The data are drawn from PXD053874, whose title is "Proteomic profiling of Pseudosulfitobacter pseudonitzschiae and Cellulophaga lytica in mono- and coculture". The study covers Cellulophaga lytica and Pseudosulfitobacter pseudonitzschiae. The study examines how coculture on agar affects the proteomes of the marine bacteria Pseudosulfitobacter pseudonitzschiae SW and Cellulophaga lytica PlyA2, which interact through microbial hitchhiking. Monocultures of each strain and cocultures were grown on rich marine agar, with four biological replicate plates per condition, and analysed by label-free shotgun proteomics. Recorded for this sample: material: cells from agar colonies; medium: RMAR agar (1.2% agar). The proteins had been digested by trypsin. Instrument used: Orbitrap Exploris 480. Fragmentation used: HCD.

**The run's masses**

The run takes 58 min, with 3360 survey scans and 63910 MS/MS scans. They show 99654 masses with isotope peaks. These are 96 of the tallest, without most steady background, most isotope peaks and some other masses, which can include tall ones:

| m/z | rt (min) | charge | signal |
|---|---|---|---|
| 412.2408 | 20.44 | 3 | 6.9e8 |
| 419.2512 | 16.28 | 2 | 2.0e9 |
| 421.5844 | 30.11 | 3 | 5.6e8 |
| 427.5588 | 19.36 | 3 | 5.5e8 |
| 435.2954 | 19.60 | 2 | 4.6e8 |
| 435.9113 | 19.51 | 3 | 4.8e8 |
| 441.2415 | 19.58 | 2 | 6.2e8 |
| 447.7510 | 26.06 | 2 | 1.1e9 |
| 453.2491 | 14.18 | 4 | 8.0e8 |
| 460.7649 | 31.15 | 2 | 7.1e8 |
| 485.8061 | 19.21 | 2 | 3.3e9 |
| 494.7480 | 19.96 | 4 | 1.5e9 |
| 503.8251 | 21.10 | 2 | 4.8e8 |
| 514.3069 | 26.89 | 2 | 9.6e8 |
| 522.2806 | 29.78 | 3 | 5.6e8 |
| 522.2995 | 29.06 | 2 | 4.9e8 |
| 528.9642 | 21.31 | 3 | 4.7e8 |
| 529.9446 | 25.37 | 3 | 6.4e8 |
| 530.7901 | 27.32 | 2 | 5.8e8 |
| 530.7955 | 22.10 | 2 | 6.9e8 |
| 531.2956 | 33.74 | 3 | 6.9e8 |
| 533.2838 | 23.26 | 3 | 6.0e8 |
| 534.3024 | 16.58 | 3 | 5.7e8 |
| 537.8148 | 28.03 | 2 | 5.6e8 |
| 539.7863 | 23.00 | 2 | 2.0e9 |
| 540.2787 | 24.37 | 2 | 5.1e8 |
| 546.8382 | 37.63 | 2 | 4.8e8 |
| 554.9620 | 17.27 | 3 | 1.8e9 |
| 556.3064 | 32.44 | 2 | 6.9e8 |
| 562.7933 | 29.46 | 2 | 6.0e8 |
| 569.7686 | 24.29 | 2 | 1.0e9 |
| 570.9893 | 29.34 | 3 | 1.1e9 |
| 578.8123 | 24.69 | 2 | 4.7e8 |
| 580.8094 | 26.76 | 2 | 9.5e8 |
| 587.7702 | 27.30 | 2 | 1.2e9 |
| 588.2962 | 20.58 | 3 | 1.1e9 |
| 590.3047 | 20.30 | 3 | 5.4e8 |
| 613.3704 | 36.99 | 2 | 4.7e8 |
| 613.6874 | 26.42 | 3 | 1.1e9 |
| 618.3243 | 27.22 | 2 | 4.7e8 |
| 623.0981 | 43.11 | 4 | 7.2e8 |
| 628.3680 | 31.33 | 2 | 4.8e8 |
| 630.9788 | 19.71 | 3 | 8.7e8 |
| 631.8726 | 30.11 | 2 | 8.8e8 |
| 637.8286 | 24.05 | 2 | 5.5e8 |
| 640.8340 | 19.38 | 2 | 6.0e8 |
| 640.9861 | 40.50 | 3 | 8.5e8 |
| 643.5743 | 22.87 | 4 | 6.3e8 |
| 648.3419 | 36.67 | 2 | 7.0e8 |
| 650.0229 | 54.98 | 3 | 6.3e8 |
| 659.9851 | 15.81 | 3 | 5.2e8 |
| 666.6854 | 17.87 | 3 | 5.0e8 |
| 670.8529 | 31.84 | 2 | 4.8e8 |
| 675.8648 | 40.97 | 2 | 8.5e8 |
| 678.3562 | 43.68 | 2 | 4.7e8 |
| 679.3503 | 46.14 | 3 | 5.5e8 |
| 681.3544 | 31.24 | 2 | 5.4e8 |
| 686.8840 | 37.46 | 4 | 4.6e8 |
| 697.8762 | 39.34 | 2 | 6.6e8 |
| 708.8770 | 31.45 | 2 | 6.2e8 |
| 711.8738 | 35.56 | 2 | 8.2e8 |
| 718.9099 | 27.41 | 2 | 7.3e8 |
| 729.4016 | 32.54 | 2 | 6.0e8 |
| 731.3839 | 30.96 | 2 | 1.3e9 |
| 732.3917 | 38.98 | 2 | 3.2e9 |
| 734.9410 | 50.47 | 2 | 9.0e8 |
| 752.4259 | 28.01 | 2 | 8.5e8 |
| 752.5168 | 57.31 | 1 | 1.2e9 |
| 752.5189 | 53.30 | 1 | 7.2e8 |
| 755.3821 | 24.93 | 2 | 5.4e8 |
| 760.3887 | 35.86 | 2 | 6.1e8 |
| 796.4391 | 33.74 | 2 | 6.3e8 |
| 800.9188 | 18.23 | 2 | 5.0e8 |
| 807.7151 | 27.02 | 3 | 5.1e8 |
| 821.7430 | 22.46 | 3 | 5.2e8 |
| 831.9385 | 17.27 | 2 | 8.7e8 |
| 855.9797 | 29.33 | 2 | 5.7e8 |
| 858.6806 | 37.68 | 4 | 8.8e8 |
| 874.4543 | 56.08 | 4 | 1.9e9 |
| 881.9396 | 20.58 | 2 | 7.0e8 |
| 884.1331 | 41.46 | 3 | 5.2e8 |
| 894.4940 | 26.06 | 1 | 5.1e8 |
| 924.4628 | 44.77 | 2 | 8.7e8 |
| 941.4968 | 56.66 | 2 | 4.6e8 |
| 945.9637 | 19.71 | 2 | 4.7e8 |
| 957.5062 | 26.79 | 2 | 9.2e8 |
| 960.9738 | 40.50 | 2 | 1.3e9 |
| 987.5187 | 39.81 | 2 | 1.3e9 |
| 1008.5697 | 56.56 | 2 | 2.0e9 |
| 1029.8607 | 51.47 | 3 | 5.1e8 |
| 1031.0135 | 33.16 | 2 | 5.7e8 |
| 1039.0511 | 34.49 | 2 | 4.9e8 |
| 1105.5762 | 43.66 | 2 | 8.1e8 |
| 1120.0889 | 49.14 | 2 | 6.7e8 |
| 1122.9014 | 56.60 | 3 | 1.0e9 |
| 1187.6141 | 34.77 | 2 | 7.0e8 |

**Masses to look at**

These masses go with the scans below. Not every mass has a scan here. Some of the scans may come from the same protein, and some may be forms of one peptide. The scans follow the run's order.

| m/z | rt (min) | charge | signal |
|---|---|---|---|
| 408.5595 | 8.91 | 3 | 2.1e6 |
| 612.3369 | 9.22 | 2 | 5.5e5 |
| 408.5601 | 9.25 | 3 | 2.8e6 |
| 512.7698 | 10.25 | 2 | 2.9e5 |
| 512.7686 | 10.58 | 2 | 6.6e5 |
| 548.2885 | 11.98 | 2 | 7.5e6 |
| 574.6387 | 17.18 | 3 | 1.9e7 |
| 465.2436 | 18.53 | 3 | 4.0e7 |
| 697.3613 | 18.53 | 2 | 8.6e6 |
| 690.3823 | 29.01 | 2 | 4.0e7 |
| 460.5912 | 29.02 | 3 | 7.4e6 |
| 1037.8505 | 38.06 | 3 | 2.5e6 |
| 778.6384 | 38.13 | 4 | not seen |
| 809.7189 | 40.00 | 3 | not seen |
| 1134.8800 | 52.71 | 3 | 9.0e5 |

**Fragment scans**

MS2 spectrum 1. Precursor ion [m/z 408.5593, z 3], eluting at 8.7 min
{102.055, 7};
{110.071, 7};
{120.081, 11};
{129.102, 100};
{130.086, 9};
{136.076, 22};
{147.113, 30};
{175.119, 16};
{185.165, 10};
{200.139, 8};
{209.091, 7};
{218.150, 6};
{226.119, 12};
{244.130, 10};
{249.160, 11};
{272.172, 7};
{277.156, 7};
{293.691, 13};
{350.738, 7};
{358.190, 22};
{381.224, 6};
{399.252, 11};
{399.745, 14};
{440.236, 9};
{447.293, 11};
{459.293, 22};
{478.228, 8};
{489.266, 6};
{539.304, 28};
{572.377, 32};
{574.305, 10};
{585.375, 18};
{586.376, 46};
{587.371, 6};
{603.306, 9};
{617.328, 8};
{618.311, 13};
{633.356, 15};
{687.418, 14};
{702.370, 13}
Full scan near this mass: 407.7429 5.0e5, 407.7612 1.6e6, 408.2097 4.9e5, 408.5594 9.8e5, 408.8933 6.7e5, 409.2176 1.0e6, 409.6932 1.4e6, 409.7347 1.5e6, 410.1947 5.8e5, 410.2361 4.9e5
Identified fragments: y1 +K = 147.113, y4 +TAK = 447.293, y6 +GE = 633.356, b2 +AK = 200.139, b4 +YD = 478.228, y1-H2O = 129.102, y1-NH3 = 130.086, immonium E = 102.055, immonium Y = 136.076
Sequences that fit: {"AKYDIGETAKK": "99%"}
Source protein: Beta-galactosidase (Celly_0405, F0RIB4)

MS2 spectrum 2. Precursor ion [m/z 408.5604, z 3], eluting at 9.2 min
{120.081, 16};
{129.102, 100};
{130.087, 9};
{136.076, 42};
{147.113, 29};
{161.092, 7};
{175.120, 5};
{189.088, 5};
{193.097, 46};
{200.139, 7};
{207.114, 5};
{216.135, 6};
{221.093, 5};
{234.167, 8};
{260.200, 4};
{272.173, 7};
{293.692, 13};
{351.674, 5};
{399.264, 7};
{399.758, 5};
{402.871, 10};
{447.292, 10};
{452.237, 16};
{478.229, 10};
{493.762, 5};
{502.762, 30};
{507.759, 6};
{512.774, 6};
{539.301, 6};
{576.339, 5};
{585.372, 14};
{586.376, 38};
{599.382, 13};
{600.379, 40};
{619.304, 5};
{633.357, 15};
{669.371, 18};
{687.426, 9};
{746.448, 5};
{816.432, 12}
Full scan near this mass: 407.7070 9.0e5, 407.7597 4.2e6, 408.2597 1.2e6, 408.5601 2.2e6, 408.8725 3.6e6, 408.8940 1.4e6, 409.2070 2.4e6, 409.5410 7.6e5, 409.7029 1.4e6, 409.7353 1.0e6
Same precursor as scan 1. Recurring here: scan 1's b2, b4, y1, y4 and y6.
Identified fragments: y1 +K = 147.113, y4 +TAK = 447.292, y5 +E = 576.339, y6 +G = 633.357, y7 +I = 746.448, y9++ +YD = 512.774, b2 +AK = 200.139, b4 +YD = 478.229, y1-H2O = 129.102, y1-NH3 = 130.087, immonium Y = 136.076
Sequences that fit: {"AKYDIGETAKK": "99%"}
Source protein: Beta-galactosidase (Celly_0405, F0RIB4)

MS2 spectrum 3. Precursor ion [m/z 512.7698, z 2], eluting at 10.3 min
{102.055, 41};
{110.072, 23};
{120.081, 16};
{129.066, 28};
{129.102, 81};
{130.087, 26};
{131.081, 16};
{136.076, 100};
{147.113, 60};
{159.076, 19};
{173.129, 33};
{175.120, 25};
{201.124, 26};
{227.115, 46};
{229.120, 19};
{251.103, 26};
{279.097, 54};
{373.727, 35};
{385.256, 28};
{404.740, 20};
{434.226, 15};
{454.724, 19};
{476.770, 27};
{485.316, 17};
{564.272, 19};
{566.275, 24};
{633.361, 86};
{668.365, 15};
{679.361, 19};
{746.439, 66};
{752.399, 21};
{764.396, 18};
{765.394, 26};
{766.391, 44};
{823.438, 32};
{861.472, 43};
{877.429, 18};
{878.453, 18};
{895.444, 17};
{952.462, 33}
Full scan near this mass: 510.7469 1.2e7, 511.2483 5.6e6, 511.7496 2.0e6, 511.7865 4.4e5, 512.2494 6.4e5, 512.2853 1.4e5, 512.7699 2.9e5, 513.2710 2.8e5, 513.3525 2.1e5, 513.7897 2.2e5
Relative to scan 1, the neutral mass is about 199.13 Da lighter. Recurring here: scan 1's y1 and y6. Shifted by that mass: scan 1's b4 to 279.097 (b2 here).
Identified fragments: y1 +K = 147.113, y6 = 633.361, y7 +I = 746.439, y7++ = 373.727, y8 +D = 861.472, b2 +YD = 279.097, y1-H2O = 129.102, y1-NH3 = 130.087, a2 = 251.103, immonium E = 102.055, immonium Y = 136.076
Sequences that fit: {"YDIGETAKK": "80%"}
Source protein: Beta-galactosidase (Celly_0405, F0RIB4), if the peptide is right

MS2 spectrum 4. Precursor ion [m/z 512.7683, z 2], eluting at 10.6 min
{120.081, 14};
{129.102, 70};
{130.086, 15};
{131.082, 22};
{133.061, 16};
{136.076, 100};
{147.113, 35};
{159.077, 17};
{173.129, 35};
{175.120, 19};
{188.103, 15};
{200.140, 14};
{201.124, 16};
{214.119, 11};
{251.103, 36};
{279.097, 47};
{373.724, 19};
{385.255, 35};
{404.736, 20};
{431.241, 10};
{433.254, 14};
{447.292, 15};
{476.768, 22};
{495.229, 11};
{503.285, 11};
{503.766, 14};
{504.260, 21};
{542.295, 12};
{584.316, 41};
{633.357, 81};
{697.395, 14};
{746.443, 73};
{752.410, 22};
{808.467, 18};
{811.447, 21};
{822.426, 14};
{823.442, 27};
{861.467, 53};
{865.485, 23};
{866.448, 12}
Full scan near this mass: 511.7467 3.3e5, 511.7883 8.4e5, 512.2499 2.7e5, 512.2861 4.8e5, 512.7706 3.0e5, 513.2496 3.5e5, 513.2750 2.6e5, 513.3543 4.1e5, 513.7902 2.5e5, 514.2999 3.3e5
Relative to scan 1, the neutral mass is about 199.13 Da lighter. Shared peaks include that scan's y1, y4 and y6. Shifted by that mass: scan 1's b4 to 279.097 (b2 here).
Identified fragments: y1 +K = 147.113, y4 +TAK = 447.292, y6 +GE = 633.357, y7 +I = 746.443, y7++ = 373.724, y8 +D = 861.467, y8++ = 431.241, b2 +YD = 279.097, y1-H2O = 129.102, y1-NH3 = 130.086, a2 = 251.103, p-H2O++ = 503.766, p-NH3++ = 504.260, int. AK = 200.140, immonium Y = 136.076
Sequences that fit: {"YDIGETAKK": "85%"}
Source protein: Beta-galactosidase (Celly_0405, F0RIB4)

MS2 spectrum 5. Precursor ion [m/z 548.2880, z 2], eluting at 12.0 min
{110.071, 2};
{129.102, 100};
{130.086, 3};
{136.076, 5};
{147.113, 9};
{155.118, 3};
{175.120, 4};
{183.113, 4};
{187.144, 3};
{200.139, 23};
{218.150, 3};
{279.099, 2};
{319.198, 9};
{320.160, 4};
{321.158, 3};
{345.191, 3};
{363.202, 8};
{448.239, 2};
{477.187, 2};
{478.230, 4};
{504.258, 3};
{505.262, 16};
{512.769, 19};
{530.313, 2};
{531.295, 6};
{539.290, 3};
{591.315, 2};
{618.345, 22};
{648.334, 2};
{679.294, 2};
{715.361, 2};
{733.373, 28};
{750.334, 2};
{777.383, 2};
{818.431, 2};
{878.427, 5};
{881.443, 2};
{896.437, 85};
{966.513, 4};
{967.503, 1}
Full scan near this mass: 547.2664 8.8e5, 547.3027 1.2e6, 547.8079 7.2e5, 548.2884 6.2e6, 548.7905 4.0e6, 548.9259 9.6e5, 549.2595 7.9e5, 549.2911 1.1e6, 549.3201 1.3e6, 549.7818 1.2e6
Relative to scan 1, this peptide measures about 128.09 Da lighter. Recurring here: that scan's b2, b4 and y1. Moved by the same mass: that scan's y4 to 319.198 (y3 here), y6 to 505.262 (y5 here).
Identified fragments: y1 +K = 147.113, y2 +A = 218.150, y3 +T = 319.198, y4 +E = 448.239, y5 +G = 505.262, y6 +I = 618.345, y7 +D = 733.373, y8 +Y = 896.437, y9++ +K = 512.769, b2 +AK = 200.139, b3 +Y = 363.202, b4 +D = 478.230, b5 +I = 591.315, b6 +G = 648.334, b7 +E = 777.383, b8 +T = 878.427, y1-H2O = 129.102, y1-NH3 = 130.086, y7-H2O = 715.361, y9-NH3++ = 504.258, b2-NH3 = 183.113, b3-H2O = 345.191, int. YD = 279.099, immonium Y = 136.076
Sequences that fit: {"AKYDIGETAK": "99%"}
Source protein: Beta-galactosidase (Celly_0405, F0RIB4)

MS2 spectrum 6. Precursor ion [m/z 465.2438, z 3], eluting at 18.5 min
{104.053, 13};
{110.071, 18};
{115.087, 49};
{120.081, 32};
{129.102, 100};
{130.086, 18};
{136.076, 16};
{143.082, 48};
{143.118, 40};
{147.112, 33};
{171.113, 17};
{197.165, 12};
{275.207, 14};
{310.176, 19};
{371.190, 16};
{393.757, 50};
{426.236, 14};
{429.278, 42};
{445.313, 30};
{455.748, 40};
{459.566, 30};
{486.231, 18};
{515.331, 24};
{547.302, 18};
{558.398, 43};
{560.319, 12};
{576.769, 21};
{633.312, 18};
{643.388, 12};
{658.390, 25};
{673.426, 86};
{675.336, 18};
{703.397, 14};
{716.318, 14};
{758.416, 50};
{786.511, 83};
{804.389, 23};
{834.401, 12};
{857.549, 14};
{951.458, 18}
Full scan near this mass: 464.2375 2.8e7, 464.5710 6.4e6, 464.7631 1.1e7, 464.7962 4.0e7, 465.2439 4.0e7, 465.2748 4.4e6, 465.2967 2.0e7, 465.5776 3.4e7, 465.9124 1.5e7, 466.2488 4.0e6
Identified fragments: y1 +K = 147.112, y2 +Y = 310.176, y4 +HI = 560.319, y6 +ED = 804.389, y7 +F = 951.458, y9++ +SN = 576.769, y10++ +L = 633.312, b7 = 834.401, b8++ +H = 486.231, y1-H2O = 129.102, y1-NH3 = 130.086, b4-NH3 = 426.236, p-NH3+++ = 459.566, immonium H = 110.071, immonium F = 120.081, immonium Y = 136.076
Sequences that fit: {"KLSNFEDHIYK": "99%"}
Source protein: Beta-galactosidase (Celly_0405, F0RIB4)

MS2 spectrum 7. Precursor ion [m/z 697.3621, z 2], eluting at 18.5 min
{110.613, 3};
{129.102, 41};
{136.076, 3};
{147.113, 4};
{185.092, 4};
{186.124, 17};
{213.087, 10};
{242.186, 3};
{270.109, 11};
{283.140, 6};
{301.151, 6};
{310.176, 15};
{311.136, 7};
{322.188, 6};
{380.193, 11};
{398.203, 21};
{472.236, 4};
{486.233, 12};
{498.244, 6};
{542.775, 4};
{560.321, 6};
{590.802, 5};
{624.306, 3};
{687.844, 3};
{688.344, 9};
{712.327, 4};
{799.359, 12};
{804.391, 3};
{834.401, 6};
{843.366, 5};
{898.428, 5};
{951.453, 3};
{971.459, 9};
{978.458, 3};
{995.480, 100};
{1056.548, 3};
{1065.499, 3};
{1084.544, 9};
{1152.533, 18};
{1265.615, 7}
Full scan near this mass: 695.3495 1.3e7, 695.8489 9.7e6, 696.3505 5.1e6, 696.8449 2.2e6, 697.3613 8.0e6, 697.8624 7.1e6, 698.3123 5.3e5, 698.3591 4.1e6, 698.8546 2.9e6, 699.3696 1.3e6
Same neutral mass as scan 6, at another charge and at about the same time. Shared peaks include that scan's b7, b8++, y1, y2, y4, y6 and y7.
Identified fragments: y1 +K = 147.113, y2 +Y = 310.176, y4 +HI = 560.321, y6 +ED = 804.391, y7 +F = 951.453, y8 +N = 1065.499, y9 +S = 1152.533, y10 +L = 1265.615, b2 +KL = 242.186, b7 = 834.401, b8 +H = 971.459, b8++ = 486.233, b9 +I = 1084.544, b9++ = 542.775, b10++ +Y = 624.306, y1-H2O = 129.102, a9 = 1056.548, immonium Y = 136.076
Sequences that fit: {"KLSNFEDHIYK": "99%"}
Source protein: Beta-galactosidase (Celly_0405, F0RIB4)

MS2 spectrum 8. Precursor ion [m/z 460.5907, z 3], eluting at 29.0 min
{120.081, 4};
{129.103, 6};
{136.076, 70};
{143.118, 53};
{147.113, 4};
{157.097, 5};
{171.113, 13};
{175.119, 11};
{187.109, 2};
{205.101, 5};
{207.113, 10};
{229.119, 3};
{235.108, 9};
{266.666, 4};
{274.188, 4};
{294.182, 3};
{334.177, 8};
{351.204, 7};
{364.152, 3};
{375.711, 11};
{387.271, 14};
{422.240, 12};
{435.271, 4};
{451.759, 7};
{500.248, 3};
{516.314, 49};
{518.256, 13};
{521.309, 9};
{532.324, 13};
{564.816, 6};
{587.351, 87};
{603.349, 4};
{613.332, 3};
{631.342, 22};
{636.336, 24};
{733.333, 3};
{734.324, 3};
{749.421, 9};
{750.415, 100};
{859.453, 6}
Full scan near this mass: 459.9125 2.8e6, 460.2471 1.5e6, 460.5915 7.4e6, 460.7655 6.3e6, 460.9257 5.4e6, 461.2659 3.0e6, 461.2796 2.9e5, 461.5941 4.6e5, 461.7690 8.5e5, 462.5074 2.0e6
Identified fragments: y1 +K = 147.113, y2 +F = 294.182, y3 +G = 351.204, y4 +A = 422.240, y5 +V = 521.309, y6 +D = 636.336, y7 +L = 749.421, b6 = 518.256, b7 +L = 631.342, b9 +LD = 859.453, y1-H2O = 129.103, y3-NH3 = 334.177, b6-H2O = 500.248, b7-H2O = 613.332, a7 = 603.349, immonium F = 120.081
Sequences that fit: {"KGTSSGLLDVAGFK": "99%"}
Source protein: Beta-galactosidase (Celly_0405, F0RIB4)
Apparently also in the isolation window: GLYAELVR [z=2] - b2 = 171.113, y1 = 175.119, y2 = 274.188, y3 = 387.271, y4 = 516.314, y5 = 587.351, y6 = 750.415

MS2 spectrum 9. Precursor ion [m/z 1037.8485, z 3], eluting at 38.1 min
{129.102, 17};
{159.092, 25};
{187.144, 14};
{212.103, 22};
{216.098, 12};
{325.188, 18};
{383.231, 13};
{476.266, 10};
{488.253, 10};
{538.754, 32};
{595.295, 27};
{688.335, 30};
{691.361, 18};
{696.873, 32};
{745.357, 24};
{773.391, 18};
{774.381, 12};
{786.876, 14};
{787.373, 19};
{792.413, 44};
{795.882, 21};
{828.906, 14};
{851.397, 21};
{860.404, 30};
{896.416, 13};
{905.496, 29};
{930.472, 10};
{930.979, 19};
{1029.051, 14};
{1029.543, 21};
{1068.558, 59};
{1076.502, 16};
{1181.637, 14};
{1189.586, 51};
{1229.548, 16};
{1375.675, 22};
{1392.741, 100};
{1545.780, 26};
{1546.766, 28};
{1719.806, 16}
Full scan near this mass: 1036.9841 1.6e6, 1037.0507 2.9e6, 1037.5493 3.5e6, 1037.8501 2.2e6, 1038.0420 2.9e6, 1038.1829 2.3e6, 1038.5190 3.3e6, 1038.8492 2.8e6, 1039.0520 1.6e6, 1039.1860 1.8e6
Identified fragments: y6 = 691.361, y7 +T = 792.413, y8 +I = 905.496, y9 +Y = 1068.558, y10 +I = 1181.637, y12 +PN = 1392.741, y12++ = 696.873, b9 = 1076.502, b9++ = 538.754, b10 +L = 1189.586, b10++ = 595.295, b11 +W = 1375.675, b11++ = 688.335, b12++ +N = 745.357, b13++ +T = 795.882, b14 +E = 1719.806, b14++ = 860.404, y1-H2O = 129.102, b13-H2O++ = 786.876, b13-NH3++ = 787.373, b14-H2O++ = 851.397, int. PN = 212.103, int. NT = 216.098, int. PNI = 325.188, int. PNIY = 488.253, immonium W = 159.092
Sequences that fit: {"KPSYHMFNALWNTEPNIYITSQTLDK": "90%"}
Source protein: Beta-galactosidase (Celly_0405, F0RIB4)

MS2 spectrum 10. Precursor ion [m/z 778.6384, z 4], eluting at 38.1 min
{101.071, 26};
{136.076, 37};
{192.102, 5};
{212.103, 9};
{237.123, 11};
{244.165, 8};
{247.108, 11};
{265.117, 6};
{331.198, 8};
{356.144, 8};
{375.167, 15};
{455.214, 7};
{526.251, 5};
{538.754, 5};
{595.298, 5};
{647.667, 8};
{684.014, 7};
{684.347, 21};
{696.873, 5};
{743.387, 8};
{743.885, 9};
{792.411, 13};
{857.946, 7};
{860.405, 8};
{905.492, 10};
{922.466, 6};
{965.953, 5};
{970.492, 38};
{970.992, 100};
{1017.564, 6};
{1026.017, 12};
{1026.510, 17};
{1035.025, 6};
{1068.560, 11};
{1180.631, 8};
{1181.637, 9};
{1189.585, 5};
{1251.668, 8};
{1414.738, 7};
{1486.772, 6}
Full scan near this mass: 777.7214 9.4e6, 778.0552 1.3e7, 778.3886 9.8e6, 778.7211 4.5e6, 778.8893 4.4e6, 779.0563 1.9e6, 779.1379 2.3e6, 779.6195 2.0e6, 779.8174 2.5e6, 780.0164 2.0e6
Same neutral mass as scan 9, in a different charge state and at about the same time. Recurring here: that scan's b10, b10++, b14++, y7, y8, y9, y10 and y12++.
Identified fragments: y7 = 792.411, y8 +I = 905.492, y9 +Y = 1068.560, y10 +I = 1181.637, y12++ +PN = 696.873, b9++ = 538.754, b10 +L = 1189.585, b10++ = 595.298, b14++ = 860.405, b16++ +PN = 965.953, immonium Q = 101.071, immonium Y = 136.076
Sequences that fit: {"KPSYHMFNALWNTEPNIYITSQTLDK": "90%"}
Source protein: Beta-galactosidase (Celly_0405, F0RIB4)

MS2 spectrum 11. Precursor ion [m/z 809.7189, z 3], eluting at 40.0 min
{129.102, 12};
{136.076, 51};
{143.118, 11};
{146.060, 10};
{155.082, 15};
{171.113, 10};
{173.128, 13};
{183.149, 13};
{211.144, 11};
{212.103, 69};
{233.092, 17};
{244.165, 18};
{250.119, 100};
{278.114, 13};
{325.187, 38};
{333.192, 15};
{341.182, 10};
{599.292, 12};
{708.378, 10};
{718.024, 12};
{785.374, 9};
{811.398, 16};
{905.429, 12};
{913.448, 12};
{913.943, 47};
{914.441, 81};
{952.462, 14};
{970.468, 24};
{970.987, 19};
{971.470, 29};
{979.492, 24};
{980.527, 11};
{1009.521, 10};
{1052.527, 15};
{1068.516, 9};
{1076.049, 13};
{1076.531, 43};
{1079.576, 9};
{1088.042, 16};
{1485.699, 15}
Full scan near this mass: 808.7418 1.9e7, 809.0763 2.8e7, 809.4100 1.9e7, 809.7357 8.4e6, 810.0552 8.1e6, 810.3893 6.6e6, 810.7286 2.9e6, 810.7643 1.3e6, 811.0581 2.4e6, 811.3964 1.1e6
Identified fragments: y2 +WK = 333.192, y4 +HE = 599.292, y5 +W = 785.374, b2 +NY = 278.114, y1-H2O = 129.102, a2 = 250.119, int. PNL = 325.187, immonium Y = 136.076
Sequences that fit: {"NYPNLPLMGTENLGQWHEWK": "90%"}
Source protein: Beta-galactosidase (Celly_0405, F0RIB4)

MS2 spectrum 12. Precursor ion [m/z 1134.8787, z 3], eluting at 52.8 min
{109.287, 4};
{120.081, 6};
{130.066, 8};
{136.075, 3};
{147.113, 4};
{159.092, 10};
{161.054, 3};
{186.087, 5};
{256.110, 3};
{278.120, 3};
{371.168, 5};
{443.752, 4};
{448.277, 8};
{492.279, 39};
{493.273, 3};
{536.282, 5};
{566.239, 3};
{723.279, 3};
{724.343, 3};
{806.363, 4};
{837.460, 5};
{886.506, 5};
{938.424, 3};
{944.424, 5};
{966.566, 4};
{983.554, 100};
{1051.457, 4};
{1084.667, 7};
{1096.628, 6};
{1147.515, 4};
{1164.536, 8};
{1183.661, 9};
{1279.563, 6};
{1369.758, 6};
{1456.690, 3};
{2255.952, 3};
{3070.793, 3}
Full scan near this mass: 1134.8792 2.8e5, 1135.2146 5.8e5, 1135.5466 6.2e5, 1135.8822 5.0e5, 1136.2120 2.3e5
Identified fragments: y1 +K = 147.113, y4 +STI = 448.277, y8 = 886.506, y8++ = 443.752, y9 +P = 983.554, y9++ = 492.279, y10 +L = 1096.628, y11 +S = 1183.661, y12 +W = 1369.758, b2 +NA = 186.087, b4 +NA = 371.168, b10 = 1051.457, b11 +I = 1164.536, b12 +D = 1279.563, b11-NH3 = 1147.515, int. PPNNI = 536.282, immonium F = 120.081, immonium Y = 136.075, immonium W = 159.092
Sequences that fit: {"NANATGFFNNIDWSGNYFWSLPPNNISTIK": "90%"}
Source protein: Beta-galactosidase (Celly_0405, F0RIB4)

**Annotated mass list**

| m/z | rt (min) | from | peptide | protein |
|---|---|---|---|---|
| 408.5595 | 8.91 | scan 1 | AKYDIGETAKK | Beta-galactosidase (F0RIB4) |
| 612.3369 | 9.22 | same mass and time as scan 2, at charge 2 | AKYDIGETAKK | Beta-galactosidase (F0RIB4) |
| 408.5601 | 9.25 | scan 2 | AKYDIGETAKK | Beta-galactosidase (F0RIB4) |
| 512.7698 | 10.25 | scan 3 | YDIGETAKK (uncertain) | Beta-galactosidase (F0RIB4), if the peptide is right |
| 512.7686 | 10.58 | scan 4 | YDIGETAKK | Beta-galactosidase (F0RIB4) |
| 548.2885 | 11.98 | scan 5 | AKYDIGETAK | Beta-galactosidase (F0RIB4) |
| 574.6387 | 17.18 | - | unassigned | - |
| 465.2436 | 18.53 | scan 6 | KLSNFEDHIYK | Beta-galactosidase (F0RIB4) |
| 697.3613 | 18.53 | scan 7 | KLSNFEDHIYK | Beta-galactosidase (F0RIB4) |
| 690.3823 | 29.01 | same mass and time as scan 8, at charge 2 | KGTSSGLLDVAGFK | Beta-galactosidase (F0RIB4) |
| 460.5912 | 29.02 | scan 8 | KGTSSGLLDVAGFK | Beta-galactosidase (F0RIB4) |
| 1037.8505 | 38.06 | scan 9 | KPSYHMFNALWNTEPNIYITSQTLDK | Beta-galactosidase (F0RIB4) |
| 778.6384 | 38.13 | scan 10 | KPSYHMFNALWNTEPNIYITSQTLDK | Beta-galactosidase (F0RIB4) |
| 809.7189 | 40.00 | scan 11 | NYPNLPLMGTENLGQWHEWK | Beta-galactosidase (F0RIB4) |
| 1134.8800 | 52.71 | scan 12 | NANATGFFNNIDWSGNYFWSLPPNNISTIK | Beta-galactosidase (F0RIB4) |

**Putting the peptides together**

- Scans 1, 2, 4, 5, 6, 7, 8, 9, 10, 11 and 12: 8 peptides of Beta-galactosidase (Celly_0405, F0RIB4). These scans cover residues 436-465, 474-484, 535-554, 584-623 and 688-698 of its 843 residues. Scan 3 may belong here too.